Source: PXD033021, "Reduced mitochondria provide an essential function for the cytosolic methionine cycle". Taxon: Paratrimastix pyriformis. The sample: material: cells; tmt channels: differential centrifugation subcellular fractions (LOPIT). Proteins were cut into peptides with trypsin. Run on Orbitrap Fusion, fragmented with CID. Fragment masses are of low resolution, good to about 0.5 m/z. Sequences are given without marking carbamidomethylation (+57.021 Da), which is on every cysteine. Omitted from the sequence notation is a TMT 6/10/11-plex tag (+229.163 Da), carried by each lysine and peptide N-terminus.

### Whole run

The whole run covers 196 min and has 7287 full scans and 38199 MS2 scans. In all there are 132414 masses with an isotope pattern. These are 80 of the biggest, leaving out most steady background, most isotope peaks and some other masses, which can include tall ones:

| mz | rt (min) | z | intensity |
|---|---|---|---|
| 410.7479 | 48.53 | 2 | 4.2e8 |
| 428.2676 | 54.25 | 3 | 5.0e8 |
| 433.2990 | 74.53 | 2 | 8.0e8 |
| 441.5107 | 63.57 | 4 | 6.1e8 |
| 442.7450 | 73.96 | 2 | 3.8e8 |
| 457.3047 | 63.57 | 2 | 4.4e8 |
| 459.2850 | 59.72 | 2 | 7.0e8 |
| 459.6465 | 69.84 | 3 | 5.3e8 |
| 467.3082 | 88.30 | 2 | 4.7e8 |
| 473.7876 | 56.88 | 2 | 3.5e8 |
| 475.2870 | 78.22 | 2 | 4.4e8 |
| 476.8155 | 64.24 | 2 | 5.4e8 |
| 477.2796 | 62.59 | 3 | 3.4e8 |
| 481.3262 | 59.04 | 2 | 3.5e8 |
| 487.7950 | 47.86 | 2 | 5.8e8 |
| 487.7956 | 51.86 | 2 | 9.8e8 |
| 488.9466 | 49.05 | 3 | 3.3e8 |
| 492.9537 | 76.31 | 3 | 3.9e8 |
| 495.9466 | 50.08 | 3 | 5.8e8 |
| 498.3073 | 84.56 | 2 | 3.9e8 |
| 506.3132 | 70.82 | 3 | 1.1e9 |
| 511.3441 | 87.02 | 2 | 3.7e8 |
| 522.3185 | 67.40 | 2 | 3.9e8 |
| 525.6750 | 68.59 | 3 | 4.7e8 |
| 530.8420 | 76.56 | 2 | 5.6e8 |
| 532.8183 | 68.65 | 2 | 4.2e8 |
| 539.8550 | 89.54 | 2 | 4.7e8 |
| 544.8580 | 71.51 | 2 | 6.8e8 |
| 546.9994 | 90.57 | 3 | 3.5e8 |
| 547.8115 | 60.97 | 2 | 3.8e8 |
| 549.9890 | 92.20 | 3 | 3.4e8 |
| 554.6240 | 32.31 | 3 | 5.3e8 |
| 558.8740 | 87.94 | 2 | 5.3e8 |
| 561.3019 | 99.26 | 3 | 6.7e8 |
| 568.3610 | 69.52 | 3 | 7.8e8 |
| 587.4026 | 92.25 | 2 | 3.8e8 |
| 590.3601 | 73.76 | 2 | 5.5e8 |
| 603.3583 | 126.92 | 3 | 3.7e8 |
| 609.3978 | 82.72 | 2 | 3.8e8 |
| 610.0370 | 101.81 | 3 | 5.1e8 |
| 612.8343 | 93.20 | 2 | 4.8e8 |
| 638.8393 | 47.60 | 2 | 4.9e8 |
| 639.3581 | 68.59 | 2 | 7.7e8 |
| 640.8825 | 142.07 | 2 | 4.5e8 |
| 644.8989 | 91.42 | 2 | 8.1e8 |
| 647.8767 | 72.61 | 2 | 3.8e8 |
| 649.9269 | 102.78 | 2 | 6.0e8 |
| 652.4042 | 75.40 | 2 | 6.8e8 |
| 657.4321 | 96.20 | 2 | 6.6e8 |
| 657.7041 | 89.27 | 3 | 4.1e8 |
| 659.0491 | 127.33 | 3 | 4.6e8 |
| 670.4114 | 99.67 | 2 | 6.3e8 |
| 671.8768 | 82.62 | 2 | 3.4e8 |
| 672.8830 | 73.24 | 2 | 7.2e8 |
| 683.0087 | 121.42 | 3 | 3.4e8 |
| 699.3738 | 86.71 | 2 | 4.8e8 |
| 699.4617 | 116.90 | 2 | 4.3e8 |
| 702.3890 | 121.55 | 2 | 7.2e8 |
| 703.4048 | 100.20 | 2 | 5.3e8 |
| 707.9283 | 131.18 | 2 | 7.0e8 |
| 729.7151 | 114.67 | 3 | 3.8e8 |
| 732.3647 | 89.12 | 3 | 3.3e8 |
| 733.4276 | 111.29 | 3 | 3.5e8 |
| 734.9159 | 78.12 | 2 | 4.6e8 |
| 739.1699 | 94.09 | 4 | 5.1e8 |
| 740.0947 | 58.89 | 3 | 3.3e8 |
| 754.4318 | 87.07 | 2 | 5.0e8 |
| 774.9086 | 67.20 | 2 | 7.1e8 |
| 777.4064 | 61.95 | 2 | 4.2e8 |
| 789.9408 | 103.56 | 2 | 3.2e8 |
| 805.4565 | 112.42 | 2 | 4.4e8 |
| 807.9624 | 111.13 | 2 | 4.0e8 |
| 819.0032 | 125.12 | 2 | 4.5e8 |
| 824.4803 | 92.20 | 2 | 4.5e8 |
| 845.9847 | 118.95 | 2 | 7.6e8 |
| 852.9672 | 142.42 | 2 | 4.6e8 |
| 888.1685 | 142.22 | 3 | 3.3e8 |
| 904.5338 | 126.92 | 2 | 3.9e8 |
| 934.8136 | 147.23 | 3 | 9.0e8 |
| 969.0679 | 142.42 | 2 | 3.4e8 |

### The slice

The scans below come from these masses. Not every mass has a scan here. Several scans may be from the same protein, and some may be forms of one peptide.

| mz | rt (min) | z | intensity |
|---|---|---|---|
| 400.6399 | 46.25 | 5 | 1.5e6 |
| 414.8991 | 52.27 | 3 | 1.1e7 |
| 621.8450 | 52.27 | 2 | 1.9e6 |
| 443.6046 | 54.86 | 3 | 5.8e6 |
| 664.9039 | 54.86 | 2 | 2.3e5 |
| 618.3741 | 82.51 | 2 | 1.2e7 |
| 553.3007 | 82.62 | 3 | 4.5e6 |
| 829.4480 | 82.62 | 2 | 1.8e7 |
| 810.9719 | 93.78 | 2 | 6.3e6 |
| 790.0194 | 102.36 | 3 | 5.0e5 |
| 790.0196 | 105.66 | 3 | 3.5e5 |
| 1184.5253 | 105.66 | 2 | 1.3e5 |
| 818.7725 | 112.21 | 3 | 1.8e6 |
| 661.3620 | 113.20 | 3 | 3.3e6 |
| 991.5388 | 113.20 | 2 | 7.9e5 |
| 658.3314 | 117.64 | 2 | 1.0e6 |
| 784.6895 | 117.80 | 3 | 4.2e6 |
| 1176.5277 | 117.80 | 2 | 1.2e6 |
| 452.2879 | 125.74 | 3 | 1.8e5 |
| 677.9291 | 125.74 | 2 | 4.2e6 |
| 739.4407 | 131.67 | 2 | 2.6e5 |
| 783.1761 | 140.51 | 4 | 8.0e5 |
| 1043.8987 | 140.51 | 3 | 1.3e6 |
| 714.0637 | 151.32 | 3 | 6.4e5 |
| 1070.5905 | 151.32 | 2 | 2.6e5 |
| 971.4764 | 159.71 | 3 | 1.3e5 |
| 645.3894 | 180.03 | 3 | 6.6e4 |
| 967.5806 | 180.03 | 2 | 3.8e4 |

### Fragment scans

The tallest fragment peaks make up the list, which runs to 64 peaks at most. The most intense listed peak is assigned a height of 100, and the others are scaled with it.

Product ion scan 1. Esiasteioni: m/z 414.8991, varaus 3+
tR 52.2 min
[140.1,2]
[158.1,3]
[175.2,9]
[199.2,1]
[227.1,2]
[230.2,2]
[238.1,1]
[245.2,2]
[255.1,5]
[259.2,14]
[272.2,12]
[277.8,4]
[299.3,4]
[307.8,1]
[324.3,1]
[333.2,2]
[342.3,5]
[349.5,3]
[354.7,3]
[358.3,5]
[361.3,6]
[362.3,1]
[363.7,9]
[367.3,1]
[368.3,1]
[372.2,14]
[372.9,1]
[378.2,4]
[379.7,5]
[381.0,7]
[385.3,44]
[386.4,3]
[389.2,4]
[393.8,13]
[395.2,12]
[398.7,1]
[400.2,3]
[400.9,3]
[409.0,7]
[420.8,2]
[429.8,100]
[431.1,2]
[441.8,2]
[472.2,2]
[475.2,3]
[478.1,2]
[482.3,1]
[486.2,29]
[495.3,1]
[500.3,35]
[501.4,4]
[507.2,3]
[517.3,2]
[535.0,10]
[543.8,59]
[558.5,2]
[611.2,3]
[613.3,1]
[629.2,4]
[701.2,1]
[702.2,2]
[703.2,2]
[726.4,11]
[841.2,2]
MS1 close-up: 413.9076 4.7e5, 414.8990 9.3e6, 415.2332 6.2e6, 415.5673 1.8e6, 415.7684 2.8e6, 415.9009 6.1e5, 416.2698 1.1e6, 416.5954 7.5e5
Interpretation: MRPEDIPR
P(correct): 99%
Protein: Ornithine aminotransferase (PAPYR_2291, A0ABQ8URU6)
Ions assigned: y1 = 175.2; y2 = 272.2; y3 = 385.3; y4 = 500.3; y6 = 726.4; b1 = 361.3; b2^2+ = 259.2; b4^2+ = 372.2; b5^2+ = 429.8; b6^2+ = 486.2; b7^2+ = 535.0; y1-NH3 = 158.1; y2-NH3 = 255.1; b1 iso1 = 362.3; y3 iso1 = 386.4; y4 iso1 = 501.4

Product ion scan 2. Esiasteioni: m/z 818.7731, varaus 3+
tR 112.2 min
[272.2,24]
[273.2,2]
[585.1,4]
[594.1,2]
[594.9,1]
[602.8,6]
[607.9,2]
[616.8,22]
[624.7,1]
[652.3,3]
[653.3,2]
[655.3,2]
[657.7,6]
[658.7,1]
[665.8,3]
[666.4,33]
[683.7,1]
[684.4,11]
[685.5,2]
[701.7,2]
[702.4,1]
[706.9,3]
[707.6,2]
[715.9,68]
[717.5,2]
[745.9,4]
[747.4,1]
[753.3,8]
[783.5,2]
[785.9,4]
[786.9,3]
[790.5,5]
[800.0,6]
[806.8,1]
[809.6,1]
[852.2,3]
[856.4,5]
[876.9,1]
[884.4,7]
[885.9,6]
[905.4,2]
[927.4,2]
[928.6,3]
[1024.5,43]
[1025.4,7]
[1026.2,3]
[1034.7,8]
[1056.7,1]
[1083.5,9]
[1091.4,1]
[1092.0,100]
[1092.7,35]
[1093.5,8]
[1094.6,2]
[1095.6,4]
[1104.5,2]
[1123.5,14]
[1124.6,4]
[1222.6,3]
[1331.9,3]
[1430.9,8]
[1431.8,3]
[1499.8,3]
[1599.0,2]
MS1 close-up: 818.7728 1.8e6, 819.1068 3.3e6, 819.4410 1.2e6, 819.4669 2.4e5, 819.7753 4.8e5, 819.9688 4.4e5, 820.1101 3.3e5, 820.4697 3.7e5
Interpretation: LILDVTPNHVVPAPCPDDPR
P(correct): 99%
Protein: Glycosyl hydrolase family 13 catalytic domain-containing protein (PAPYR_4232, A0ABQ8UQ42)
Ions assigned: y2 = 272.2; y7 = 856.4; y8 = 927.4; y9 = 1024.5; y10 = 1123.5; y11 = 1222.6; y14^2+ = 785.9; y16^2+ = 885.9; b4 = 684.4; b5 = 783.5; b8 = 1095.6; b9^2+ = 616.8; b10 = 1331.9; b10^2+ = 666.4; b11 = 1430.9; b11^2+ = 715.9; b13 = 1599.0; b13^2+ = 800.0; b15^2+ = 928.6; b17^2+ = 1034.7; b18^2+ = 1092.0; y11-H2O^2+ = 602.8; b18-H2O^2+ or b18-NH3^2+ = 1083.5; b4 iso1 = 685.5; y9 iso1 = 1025.4; y10 iso1 = 1124.6; b11 iso1 = 1431.8

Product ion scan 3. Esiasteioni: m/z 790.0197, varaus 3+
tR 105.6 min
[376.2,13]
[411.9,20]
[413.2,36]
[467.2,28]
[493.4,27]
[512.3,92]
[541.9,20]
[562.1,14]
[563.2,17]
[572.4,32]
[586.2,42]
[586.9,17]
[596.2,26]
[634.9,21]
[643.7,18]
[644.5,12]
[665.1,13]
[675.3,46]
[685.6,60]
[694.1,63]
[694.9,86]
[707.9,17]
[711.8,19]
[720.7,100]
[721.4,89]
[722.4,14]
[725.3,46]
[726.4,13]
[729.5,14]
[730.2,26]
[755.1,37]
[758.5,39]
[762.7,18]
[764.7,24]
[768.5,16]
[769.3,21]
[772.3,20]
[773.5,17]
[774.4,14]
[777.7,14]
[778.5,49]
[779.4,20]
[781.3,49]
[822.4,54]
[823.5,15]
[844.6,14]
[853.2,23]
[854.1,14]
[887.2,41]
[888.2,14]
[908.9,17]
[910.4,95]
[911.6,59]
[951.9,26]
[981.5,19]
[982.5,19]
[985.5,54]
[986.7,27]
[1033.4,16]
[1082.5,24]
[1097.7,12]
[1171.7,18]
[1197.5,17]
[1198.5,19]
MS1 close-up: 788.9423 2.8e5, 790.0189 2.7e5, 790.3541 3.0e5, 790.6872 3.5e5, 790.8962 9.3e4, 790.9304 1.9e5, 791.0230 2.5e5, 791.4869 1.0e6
Interpretation: SMNIM[Oxidation]YWDTAGQEEYER
P(correct): 90%
Also possible: SM[Oxidation]NIMYWDTAGQEEYER [5%]
Protein: Ras-related small GTPase (PAPYR_9381, A0ABQ8UCN6)
Ions assigned (first sequence): y3 = 467.2; y4 = 596.2; y5 = 725.3; y7 = 910.4; y8 = 981.5; y9 = 1082.5; y9^2+ = 541.9; y10 = 1197.5; b4 = 675.3; b6 = 985.5; b7 = 1171.7; b8^2+ = 643.7; b9^2+ = 694.1; b11^2+ = 758.5; b13^2+ = 887.2; b15^2+ = 1033.4; b16^2+ = 1097.7; b5 or b12^2+ = 822.4; b14^2+ or y15-H2O^2+ = 951.9; y5 iso1 = 726.4; y7 iso1 = 911.6

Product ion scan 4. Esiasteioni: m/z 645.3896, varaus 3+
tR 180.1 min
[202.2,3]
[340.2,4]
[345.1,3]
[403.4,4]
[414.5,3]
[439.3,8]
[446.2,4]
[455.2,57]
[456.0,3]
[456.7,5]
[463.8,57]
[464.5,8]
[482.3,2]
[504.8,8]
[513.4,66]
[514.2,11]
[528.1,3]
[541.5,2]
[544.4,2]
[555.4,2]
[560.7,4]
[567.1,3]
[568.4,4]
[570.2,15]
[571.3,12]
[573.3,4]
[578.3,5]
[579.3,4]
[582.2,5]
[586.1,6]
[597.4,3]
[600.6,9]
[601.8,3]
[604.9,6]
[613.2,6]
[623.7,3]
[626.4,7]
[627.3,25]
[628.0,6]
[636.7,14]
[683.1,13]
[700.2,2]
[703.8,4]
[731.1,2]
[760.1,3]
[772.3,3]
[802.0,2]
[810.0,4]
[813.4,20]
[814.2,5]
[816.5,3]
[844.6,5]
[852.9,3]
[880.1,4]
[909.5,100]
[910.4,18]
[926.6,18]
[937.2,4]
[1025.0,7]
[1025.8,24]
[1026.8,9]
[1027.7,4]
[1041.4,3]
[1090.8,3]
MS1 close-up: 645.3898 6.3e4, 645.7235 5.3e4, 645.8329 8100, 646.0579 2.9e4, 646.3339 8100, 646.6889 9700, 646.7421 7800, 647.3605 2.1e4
Interpretation: DLIELLVPELPGLGAR
P(correct): 99%
Protein: RING-type E3 ubiquitin transferase (PAPYR_8534, A0ABQ8UAG5)
Ions assigned: y6 = 570.2; y9 = 909.5; y9^2+ = 455.2; y10^2+ = 504.8; b1 = 345.1; b5 = 813.4; b6 = 926.6; b6^2+ = 463.8; b7 = 1025.8; b7^2+ = 513.4; b9^2+ = 626.4; b10^2+ = 683.1; b13^2+ = 816.5; y9 iso1 = 910.4; b7 iso1 = 1026.8

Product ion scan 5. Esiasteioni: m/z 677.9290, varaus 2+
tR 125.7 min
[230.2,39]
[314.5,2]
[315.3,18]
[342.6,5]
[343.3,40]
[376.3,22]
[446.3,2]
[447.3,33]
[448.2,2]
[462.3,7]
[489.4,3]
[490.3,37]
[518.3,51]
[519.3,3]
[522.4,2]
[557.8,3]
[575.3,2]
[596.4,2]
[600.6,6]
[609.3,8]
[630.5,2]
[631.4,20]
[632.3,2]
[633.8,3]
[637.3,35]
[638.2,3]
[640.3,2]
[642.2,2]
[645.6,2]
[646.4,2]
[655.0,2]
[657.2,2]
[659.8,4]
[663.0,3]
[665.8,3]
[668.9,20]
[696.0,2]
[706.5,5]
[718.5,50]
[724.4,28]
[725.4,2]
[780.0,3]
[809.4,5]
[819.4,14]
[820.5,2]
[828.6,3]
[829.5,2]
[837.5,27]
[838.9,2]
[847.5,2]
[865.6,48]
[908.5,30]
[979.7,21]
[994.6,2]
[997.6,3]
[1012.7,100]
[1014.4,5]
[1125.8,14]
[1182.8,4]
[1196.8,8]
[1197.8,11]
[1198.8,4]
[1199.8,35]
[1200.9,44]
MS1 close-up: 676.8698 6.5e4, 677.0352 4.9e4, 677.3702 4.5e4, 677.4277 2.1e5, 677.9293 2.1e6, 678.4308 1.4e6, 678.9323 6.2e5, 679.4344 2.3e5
Interpretation: IFFSIAAK
P(correct): 99%
Protein: HEAT repeat-containing protein 1 (PAPYR_595, A0ABQ8UVW5)
Ions assigned: y1 = 376.3; y2 = 447.3; y3 = 518.3; y4 = 631.4; y5 = 718.5; y6 = 865.6; y7 = 1012.7; b1 = 343.3; b2 = 490.3; b3 = 637.3; b4 = 724.4; b5 = 837.5; b6 = 908.5; b7 = 979.7; y6-H2O = 847.5; y7-H2O = 994.6; b4-H2O = 706.5; b5-H2O = 819.4; a1 = 315.3; a2 = 462.3; a3 = 609.3; a5 = 809.4; precursor-H2O^2+ = 668.9; y2 iso1 = 448.2; y3 iso1 = 519.3; y4 iso1 = 632.3; b3 iso1 = 638.2; b4 iso1 = 725.4; b5-H2O iso1 = 820.5

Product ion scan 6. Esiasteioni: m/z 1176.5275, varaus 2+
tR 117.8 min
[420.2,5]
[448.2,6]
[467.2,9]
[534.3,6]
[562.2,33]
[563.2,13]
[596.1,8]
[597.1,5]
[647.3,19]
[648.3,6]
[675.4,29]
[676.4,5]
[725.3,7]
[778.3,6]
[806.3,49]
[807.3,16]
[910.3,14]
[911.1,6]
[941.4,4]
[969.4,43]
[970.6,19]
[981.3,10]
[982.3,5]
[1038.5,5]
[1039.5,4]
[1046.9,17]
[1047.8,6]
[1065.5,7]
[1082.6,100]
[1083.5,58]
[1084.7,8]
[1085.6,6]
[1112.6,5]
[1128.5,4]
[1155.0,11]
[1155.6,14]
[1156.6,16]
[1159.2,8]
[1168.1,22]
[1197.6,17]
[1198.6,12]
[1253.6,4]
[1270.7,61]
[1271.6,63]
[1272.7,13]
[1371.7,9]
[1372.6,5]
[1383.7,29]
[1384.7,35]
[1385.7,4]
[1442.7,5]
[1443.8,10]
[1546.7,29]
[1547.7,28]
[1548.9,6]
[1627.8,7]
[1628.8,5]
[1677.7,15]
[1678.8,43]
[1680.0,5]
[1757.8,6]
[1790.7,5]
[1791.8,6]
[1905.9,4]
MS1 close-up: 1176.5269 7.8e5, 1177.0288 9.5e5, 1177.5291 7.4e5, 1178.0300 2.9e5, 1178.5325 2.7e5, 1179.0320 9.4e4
Relative to scan 3, this peptide measures about 16.00 Da lighter. Recurring here: scan 3's b4, y3, y4, y5, y7, y8, y9 and y10. Moved by the same mass: scan 3's b6 to 969.4, b7 to 1155.6.
Interpretation: SMNIMYWDTAGQEEYER
P(correct): 99%
Protein: Ras-related small GTPase (PAPYR_9381, A0ABQ8UCN6)
Ions assigned: y3 = 467.2; y4 = 596.1; y5 = 725.3; y7 = 910.3; y8 = 981.3; y9 = 1082.6; y10 = 1197.6; y11 = 1383.7; y12 = 1546.7; y13 = 1677.7; y14 = 1790.7; b2 = 448.2; b3 = 562.2; b4 = 675.4; b5 = 806.3; b6 = 969.4; b7 = 1155.6; b8 = 1270.7; b9 = 1371.7; b10 = 1442.7; b12 = 1627.8; y9-NH3 = 1065.5; b8-NH3 = 1253.6; a2 = 420.2; a3 = 534.3; a4 = 647.3; a5 = 778.3; a6 = 941.4; b3 iso1 = 563.2; b4 iso1 = 676.4; b5 iso1 = 807.3; y7 iso1 = 911.1; b6 iso1 = 970.6; y8 iso1 = 982.3; y9 iso1 = 1083.5; y10 iso1 = 1198.6; b9 iso1 = 1372.6; y12 iso1 = 1547.7; b12 iso1 = 1628.8; y14 iso1 = 1791.8

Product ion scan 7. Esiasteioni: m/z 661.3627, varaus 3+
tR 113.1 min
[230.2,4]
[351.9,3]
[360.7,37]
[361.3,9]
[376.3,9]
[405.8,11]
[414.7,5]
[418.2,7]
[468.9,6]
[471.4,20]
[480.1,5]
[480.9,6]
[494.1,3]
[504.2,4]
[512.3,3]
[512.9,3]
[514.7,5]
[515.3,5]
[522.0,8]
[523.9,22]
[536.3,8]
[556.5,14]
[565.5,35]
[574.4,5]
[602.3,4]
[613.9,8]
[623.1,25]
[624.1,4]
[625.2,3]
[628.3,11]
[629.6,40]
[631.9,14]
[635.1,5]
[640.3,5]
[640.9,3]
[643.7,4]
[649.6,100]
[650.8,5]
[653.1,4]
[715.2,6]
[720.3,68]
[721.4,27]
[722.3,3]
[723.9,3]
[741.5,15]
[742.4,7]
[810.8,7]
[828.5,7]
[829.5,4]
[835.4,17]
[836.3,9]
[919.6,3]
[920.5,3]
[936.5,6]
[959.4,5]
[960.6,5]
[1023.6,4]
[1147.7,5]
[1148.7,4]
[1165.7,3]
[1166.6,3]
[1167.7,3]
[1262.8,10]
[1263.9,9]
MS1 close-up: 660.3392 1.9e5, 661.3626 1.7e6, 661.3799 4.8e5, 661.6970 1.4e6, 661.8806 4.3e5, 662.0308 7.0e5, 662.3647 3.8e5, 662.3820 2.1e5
Interpretation: TIAIISMSTDPSCK
P(correct): 99%
Protein: Ornithine aminotransferase (PAPYR_2291, A0ABQ8URU6)
Ions assigned: y1 = 376.3; y2 = 536.3; y4 = 720.3; y4^2+ = 360.7; y5 = 835.4; y5^2+ = 418.2; y6 = 936.5; y7 = 1023.6; y7^2+ = 512.3; b3 = 515.3; b4 = 628.3; b5 = 741.5; b6 = 828.5; b7 = 959.4; b8^2+ = 523.9; b9 = 1147.7; b9^2+ = 574.4; b10 = 1262.8; b10^2+ = 631.9; b12^2+ = 723.9; b7-H2O^2+ = 471.4; b9-H2O^2+ = 565.5; b10-H2O^2+ = 623.1; y4 iso1 = 721.4; b5 iso1 = 742.4; b6 iso1 = 829.5; y5 iso1 = 836.3; b9 iso1 = 1148.7; b10 iso1 = 1263.9

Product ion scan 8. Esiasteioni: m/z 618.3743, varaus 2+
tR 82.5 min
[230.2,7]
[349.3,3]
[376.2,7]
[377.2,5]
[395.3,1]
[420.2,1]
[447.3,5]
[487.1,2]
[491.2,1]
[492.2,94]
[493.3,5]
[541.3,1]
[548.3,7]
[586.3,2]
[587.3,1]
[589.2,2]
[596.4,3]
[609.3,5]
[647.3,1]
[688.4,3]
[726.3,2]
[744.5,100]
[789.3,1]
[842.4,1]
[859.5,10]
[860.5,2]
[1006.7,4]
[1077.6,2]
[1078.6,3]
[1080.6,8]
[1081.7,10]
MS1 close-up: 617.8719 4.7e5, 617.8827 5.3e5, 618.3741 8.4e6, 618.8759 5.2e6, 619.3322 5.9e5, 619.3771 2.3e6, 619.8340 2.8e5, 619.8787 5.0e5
Interpretation: FDPVTAK
P(correct): 99%
Protein: HEAT repeat-containing protein 1 (PAPYR_595, A0ABQ8UVW5)
Ions assigned: y1 = 376.2; y2 = 447.3; y3 = 548.3; y5 = 744.5; y6 = 859.5; b1 = 377.2; b2 = 492.2; b4 = 688.4; a1 = 349.3; precursor-H2O^2+ = 609.3; b2 iso1 = 493.3

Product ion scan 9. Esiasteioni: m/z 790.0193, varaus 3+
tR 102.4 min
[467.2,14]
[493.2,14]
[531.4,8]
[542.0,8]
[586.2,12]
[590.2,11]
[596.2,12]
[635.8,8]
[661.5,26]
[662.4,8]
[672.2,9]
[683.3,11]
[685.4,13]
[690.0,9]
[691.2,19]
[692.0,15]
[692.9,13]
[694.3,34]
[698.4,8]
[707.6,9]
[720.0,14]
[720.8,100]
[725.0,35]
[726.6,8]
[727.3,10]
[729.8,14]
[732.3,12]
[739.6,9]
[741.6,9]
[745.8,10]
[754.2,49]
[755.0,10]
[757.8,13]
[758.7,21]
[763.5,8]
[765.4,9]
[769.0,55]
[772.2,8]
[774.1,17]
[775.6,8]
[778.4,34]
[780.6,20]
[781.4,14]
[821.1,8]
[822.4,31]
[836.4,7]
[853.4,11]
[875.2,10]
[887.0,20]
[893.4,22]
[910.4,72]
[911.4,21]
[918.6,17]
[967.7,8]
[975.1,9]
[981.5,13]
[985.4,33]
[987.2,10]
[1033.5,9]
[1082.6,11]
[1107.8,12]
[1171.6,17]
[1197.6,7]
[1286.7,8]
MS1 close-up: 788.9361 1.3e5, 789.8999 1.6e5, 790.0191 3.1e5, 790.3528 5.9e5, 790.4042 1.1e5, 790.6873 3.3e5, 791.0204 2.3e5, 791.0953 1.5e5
Same precursor as scan 3, but 3 min earlier. A modification may sit on another residue here, which would move the fragments between the two sites. Shared peaks include scan 3's y3, y4, y5, y7, y8, y9, y9^2+ and y10.
Interpretation: SM[Oxidation]NIMYWDTAGQEEYER
P(correct): 90%
Also possible: SMNIM[Oxidation]YWDTAGQEEYER [10%]
Protein: Ras-related small GTPase (PAPYR_9381, A0ABQ8UCN6)
Ions assigned (first sequence): y3 = 467.2; y4 = 596.2; y5 = 725.0; y6 = 853.4; y7 = 910.4; y8 = 981.5; y9 = 1082.6; y9^2+ = 542.0; y10 = 1197.6; y12^2+ = 774.1; b4 = 691.2; b6 = 985.4; b7 = 1171.6; b8 = 1286.7; b9^2+ = 694.3; b10^2+ = 729.8; b11^2+ = 758.7; y6-NH3 = 836.4; b9-H2O^2+ = 685.4; b10-H2O^2+ = 720.8; b5 or b12^2+ = 822.4; b13^2+ or y14-H2O^2+ = 887.0; y7 iso1 = 911.4

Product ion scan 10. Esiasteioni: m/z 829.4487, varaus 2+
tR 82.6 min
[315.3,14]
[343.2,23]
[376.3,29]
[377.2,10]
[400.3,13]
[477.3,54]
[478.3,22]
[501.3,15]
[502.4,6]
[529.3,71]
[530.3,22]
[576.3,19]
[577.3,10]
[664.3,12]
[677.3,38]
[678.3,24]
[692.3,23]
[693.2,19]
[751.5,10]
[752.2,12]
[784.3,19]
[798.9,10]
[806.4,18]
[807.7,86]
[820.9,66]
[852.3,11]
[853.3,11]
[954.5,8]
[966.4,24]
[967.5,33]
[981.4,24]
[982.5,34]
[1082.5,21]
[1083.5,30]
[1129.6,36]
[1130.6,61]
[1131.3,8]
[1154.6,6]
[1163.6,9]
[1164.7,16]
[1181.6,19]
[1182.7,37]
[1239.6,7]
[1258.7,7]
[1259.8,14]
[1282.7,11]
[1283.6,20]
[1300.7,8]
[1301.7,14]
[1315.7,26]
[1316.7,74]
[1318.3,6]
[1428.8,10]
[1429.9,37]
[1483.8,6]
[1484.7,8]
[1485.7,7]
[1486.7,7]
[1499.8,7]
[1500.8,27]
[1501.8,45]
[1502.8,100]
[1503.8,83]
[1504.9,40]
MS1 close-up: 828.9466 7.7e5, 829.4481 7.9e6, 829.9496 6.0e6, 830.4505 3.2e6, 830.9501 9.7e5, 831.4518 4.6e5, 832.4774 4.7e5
Interpretation: LGEYCETVTK
P(correct): 99%
Protein: Ornithine aminotransferase (PAPYR_2291, A0ABQ8URU6)
Ions assigned: y1 = 376.3; y2 = 477.3; y3 = 576.3; y4 = 677.3; y5 = 806.4; y6 = 966.4; y7 = 1129.6; y8 = 1258.7; y9 = 1315.7; b1 = 343.2; b2 = 400.3; b3 = 529.3; b4 = 692.3; b5 = 852.3; b6 = 981.4; b7 = 1082.5; b8 = 1181.6; b9 = 1282.7; b8-H2O = 1163.6; a1 = 315.3; a3 = 501.3; a4 = 664.3; precursor-H2O^2+ = 820.9; y1 iso1 = 377.2; y2 iso1 = 478.3; b3 iso1 = 530.3

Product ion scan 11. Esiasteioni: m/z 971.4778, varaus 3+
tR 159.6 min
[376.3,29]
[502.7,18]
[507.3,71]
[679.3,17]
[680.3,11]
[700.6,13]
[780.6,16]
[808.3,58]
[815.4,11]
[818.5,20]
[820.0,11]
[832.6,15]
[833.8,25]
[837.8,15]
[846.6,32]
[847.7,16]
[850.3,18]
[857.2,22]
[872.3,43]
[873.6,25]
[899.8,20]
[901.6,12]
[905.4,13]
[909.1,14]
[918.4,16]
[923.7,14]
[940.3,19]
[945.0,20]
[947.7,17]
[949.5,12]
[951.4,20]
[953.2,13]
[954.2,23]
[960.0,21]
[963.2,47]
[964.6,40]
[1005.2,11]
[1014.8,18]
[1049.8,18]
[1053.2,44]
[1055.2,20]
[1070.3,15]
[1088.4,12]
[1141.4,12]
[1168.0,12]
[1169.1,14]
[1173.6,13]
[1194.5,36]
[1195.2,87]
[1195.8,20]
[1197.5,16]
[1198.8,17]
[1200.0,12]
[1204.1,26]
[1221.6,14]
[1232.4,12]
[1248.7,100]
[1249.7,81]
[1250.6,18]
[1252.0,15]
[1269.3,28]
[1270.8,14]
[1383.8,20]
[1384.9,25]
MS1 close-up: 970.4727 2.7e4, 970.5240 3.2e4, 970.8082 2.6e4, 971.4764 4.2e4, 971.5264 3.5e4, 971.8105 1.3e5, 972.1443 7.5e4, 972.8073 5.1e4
Interpretation: FFGFEM[Oxidation]MLPMNTGAEGVETAMK
P(correct): 65%
Also possible: FFGFEMM[Oxidation]LPMNTGAEGVETAMK [20%]
Protein: Ornithine aminotransferase (PAPYR_2291, A0ABQ8URU6)
Ions assigned (first sequence): y1 = 376.3; y2 = 507.3; y4 = 679.3; y5 = 808.3; y7 = 964.6; y10 = 1221.6; y20^2+ = 1195.2; b5 = 857.2; b8 = 1248.7; b12^2+ = 846.6; b17^2+ = 1053.2; b19^2+ = 1168.0; b14-H2O^2+ = 901.6; b8 iso1 = 1249.7

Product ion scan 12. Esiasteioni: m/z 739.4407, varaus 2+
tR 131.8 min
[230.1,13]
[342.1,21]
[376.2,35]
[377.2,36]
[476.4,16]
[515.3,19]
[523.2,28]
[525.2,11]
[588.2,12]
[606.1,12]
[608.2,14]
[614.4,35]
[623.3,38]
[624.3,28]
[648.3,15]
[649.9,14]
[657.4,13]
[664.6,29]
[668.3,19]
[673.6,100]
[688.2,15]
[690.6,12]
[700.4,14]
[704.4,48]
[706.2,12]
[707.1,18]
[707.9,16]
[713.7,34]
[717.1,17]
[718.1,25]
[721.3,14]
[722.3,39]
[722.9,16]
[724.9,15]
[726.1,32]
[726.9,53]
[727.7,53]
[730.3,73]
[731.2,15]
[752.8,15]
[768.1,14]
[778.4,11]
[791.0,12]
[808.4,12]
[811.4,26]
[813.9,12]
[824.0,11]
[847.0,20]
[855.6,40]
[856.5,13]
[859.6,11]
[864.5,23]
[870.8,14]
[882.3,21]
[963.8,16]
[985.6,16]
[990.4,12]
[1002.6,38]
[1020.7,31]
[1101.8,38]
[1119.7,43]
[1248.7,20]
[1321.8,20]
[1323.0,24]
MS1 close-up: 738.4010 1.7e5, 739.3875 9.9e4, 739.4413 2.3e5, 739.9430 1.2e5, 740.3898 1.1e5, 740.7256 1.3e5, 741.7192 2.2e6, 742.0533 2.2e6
Interpretation: FVFLQVGVPSR
P(correct): 99%
Protein: Alpha-trehalose-phosphate synthase (PAPYR_9110, A0ABQ8UDF5)
Ions assigned: y5 = 515.3; y6 = 614.4; y8 = 855.6; y9 = 1002.6; y10 = 1101.8; b1 = 377.2; b2 = 476.4; b3 = 623.3; b5 = 864.5; b7 = 1020.7; b8 = 1119.7; y3-NH3 = 342.1; y9-NH3 = 985.6; precursor-H2O^2+ = 730.3; y8 iso1 = 856.5

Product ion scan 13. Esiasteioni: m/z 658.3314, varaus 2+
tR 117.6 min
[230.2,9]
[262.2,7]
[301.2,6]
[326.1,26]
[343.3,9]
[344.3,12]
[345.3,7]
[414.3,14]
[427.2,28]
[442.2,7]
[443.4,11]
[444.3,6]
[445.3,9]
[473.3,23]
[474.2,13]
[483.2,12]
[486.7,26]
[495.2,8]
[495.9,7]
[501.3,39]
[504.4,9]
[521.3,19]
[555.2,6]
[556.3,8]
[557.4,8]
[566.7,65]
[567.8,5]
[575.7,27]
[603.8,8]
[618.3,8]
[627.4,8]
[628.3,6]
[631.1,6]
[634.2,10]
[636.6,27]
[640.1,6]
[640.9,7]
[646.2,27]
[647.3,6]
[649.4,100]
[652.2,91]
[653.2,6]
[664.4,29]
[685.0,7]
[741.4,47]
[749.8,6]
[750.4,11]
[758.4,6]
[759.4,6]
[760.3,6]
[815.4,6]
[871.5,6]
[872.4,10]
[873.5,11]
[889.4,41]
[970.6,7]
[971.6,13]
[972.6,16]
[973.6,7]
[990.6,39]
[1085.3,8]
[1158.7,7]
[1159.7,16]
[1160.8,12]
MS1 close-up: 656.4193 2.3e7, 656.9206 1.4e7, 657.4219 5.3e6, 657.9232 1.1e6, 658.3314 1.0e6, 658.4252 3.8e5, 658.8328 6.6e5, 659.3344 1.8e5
Interpretation: ALSYPGATCF
P(correct): 99%
Protein: Ras-related small GTPase (PAPYR_9381, A0ABQ8UCN6)
Ions assigned: y2 = 326.1; y3 = 427.2; y5 = 555.2; y6 = 652.2; y7 = 815.4; b1 = 301.2; b2 = 414.3; b3 = 501.3; b4 = 664.4; b7 = 889.4; b8 = 990.6; y6-H2O = 634.2; b7-H2O = 871.5; b8-H2O = 972.6; a3 = 473.3; precursor-H2O^2+ = 649.4; y6 iso1 = 653.2

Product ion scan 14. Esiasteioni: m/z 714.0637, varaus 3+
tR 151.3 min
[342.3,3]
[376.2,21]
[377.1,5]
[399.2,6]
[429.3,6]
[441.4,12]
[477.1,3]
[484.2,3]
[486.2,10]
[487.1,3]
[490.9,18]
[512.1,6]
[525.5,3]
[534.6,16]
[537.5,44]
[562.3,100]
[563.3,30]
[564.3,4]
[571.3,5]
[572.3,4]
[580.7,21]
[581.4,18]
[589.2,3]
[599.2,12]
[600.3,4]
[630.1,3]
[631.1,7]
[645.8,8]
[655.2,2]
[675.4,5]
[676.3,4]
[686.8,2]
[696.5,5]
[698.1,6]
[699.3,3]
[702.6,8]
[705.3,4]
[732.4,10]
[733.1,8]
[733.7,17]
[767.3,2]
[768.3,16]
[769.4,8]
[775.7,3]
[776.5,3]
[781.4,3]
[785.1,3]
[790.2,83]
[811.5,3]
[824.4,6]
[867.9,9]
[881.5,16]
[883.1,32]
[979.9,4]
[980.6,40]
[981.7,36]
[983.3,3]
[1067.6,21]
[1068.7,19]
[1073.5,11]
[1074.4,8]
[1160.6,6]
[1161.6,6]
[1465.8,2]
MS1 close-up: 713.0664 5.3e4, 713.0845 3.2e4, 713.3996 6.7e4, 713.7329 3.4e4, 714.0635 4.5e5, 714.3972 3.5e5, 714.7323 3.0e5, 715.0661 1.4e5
Interpretation: DFYIIVSPDEGIWK
P(correct): 99%
Protein: NEDD8-conjugating enzyme UBC12 (PAPYR_7499, A0ABQ8UCW9)
Ions assigned: y1 = 376.2; y2 = 562.3; y3 = 675.4; y4 = 732.4; y7 = 1073.5; y7^2+ = 537.5; y8 = 1160.6; y8^2+ = 580.7; y10^2+ = 686.8; b3 = 655.2; b4 = 768.3; b5 = 881.5; b5^2+ = 441.4; b6 = 980.6; b6^2+ = 490.9; b7 = 1067.6; b7^2+ = 534.6; b11 = 1465.8; b11^2+ = 733.7; b12^2+ = 790.2; b13^2+ = 883.1; y1 iso1 = 377.1; y2 iso1 = 563.3; b4 iso1 = 769.4; y7 iso1 = 1074.4

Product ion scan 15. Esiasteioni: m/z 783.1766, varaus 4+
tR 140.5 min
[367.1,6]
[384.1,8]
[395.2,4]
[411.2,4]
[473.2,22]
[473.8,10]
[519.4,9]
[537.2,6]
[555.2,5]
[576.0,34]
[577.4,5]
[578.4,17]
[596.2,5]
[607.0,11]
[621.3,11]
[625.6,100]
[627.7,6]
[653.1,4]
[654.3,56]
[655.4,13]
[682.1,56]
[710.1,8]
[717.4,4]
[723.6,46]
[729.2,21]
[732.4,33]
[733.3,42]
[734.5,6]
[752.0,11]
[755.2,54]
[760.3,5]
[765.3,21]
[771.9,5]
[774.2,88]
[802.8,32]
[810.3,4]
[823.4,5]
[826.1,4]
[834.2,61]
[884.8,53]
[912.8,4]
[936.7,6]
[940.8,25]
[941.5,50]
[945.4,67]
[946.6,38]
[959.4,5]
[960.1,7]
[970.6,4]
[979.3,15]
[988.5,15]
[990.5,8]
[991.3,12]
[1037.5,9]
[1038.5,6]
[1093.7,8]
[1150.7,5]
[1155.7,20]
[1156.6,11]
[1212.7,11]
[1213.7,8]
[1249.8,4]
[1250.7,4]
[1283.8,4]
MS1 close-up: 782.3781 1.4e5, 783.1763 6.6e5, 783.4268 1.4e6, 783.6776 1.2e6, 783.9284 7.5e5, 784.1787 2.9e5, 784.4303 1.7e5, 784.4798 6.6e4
Interpretation: EPVVPGGGDLVLTTGPQAGPLPDPVAAGYR
P(correct): 99%
Protein: Pyridoxamine 5'-phosphate oxidase-related FMN-binding (PAPYR_3113, A0ABQ8UMU6)
Ions assigned: y3 = 395.2; y7 = 733.3; y7^2+ = 367.1; y9 = 945.4; y9^2+ = 473.2; y11 = 1155.7; y11^2+ = 578.4; y12 = 1212.7; y12^2+ = 607.0; y13 = 1283.8; y15^2+ = 755.2; y17^2+ = 834.2; y18^2+ = 884.8; y19^2+ = 940.8; y20^2+ = 990.5; b3 = 555.2; b4 = 654.3; b9 = 1037.5; b10 = 1150.7; b10^2+ = 576.0; b11 = 1249.8; b12^2+ = 682.1; b18^2+ = 959.4; b19^2+ = 988.5; b19-H2O^2+ = 979.3; b9^2+ or y5-H2O = 519.4; b4 iso1 = 655.4; y7 iso1 = 734.5; y9 iso1 = 946.6; b9 iso1 = 1038.5; y11 iso1 = 1156.6; y12 iso1 = 1213.7

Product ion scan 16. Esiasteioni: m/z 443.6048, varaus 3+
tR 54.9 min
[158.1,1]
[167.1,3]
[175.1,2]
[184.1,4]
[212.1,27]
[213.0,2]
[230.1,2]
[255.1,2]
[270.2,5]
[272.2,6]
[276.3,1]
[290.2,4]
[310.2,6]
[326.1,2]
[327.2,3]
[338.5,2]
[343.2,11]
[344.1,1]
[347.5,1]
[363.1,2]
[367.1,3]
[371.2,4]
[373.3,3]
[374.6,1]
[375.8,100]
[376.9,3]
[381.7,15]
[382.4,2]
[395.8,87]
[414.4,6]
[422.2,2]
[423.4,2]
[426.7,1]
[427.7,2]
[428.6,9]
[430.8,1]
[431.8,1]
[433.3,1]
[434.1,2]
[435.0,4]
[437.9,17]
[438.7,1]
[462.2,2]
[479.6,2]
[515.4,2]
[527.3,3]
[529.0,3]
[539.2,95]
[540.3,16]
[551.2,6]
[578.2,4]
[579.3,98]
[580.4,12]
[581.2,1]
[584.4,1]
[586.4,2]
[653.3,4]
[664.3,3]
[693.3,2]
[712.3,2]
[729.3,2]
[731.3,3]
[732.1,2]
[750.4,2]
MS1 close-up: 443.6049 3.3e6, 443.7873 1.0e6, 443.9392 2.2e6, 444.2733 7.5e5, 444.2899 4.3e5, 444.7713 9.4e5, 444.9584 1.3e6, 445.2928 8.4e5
Interpretation: LVHPNPAVPR
P(correct): 99%
Protein: NEDD8-conjugating enzyme UBC12 (PAPYR_7499, A0ABQ8UCW9)
Ions assigned: y2 = 272.2; y3 = 371.2; y5 = 539.2; y5^2+ = 270.2; y6 = 653.3; y6^2+ = 327.2; y7^2+ = 375.8; b1 = 343.2; b3 = 579.3; b3^2+ = 290.2; b5^2+ = 395.8; a3 = 551.2; precursor-H2O^3+ = 437.9; y5 iso1 = 540.3; b3 iso1 = 580.4

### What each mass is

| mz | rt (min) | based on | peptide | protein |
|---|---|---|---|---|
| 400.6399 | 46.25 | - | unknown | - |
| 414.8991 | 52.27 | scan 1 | MRPEDIPR | Ornithine aminotransferase (A0ABQ8URU6) |
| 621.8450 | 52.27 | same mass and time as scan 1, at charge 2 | MRPEDIPR | Ornithine aminotransferase (A0ABQ8URU6) |
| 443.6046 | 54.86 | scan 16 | LVHPNPAVPR | NEDD8-conjugating enzyme UBC12 (A0ABQ8UCW9) |
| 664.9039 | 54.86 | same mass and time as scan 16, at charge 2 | LVHPNPAVPR | NEDD8-conjugating enzyme UBC12 (A0ABQ8UCW9) |
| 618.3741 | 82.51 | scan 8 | FDPVTAK | HEAT repeat-containing protein 1 (A0ABQ8UVW5) |
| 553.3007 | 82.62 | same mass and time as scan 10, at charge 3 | LGEYCETVTK | Ornithine aminotransferase (A0ABQ8URU6) |
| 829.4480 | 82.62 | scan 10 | LGEYCETVTK | Ornithine aminotransferase (A0ABQ8URU6) |
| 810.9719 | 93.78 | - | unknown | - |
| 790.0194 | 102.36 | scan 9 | SM[Oxidation]NIMYWDTAGQEEYER (site uncertain) | Ras-related small GTPase (A0ABQ8UCN6) |
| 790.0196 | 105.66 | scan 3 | SMNIM[Oxidation]YWDTAGQEEYER (site uncertain) | Ras-related small GTPase (A0ABQ8UCN6) |
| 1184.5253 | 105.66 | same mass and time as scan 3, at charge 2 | SMNIM[Oxidation]YWDTAGQEEYER (site uncertain) | Ras-related small GTPase (A0ABQ8UCN6) |
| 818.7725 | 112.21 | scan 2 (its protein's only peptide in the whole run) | LILDVTPNHVVPAPCPDDPR | Glycosyl hydrolase family 13 catalytic domain-containing protein (A0ABQ8UQ42) (rests on one peptide) |
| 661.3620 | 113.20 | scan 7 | TIAIISMSTDPSCK | Ornithine aminotransferase (A0ABQ8URU6) |
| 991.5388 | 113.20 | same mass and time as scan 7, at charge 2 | TIAIISMSTDPSCK | Ornithine aminotransferase (A0ABQ8URU6) |
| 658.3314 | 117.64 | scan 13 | ALSYPGATCF | Ras-related small GTPase (A0ABQ8UCN6) |
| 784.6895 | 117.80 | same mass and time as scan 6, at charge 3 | SMNIMYWDTAGQEEYER | Ras-related small GTPase (A0ABQ8UCN6) |
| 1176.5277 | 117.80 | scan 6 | SMNIMYWDTAGQEEYER | Ras-related small GTPase (A0ABQ8UCN6) |
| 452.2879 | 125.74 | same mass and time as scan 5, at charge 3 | IFFSIAAK | HEAT repeat-containing protein 1 (A0ABQ8UVW5) |
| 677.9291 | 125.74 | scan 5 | IFFSIAAK | HEAT repeat-containing protein 1 (A0ABQ8UVW5) |
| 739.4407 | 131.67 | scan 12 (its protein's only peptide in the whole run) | FVFLQVGVPSR | Alpha-trehalose-phosphate synthase (A0ABQ8UDF5) (rests on one peptide) |
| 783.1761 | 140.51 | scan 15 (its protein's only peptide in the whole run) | EPVVPGGGDLVLTTGPQAGPLPDPVAAGYR | Pyridoxamine 5'-phosphate oxidase-related FMN-binding (A0ABQ8UMU6) (rests on one peptide) |
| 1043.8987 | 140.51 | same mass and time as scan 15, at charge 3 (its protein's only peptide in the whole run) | EPVVPGGGDLVLTTGPQAGPLPDPVAAGYR | Pyridoxamine 5'-phosphate oxidase-related FMN-binding (A0ABQ8UMU6) (rests on one peptide) |
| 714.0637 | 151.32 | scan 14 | DFYIIVSPDEGIWK | NEDD8-conjugating enzyme UBC12 (A0ABQ8UCW9) |
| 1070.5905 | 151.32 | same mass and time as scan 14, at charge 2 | DFYIIVSPDEGIWK | NEDD8-conjugating enzyme UBC12 (A0ABQ8UCW9) |
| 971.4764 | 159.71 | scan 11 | FFGFEM[Oxidation]MLPMNTGAEGVETAMK (site uncertain) | Ornithine aminotransferase (A0ABQ8URU6) |
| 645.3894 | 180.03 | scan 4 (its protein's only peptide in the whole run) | DLIELLVPELPGLGAR | RING-type E3 ubiquitin transferase (A0ABQ8UAG5) (rests on one peptide) |
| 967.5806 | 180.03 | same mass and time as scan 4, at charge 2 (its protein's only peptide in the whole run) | DLIELLVPELPGLGAR | RING-type E3 ubiquitin transferase (A0ABQ8UAG5) (rests on one peptide) |

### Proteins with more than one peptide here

- Scans 1, 7, 10 and 11: 4 peptides of Ornithine aminotransferase (PAPYR_2291, A0ABQ8URU6). These scans cover residues 101-132, 162-175 and 426-433 of its 435 residues.
- Scans 3, 6, 9 and 13: 2 peptides of Ras-related small GTPase (PAPYR_9381, A0ABQ8UCN6). These scans cover residues 53-69 and 72-81 of its 223 residues.
- Scans 5 and 8: 2 peptides of HEAT repeat-containing protein 1 (PAPYR_595, A0ABQ8UVW5). These scans cover residues 15-21 and 65-72 of its 470 residues.
- Scans 14 and 16: 2 peptides of NEDD8-conjugating enzyme UBC12 (PAPYR_7499, A0ABQ8UCW9). These scans cover residues 52-75 of its 190 residues.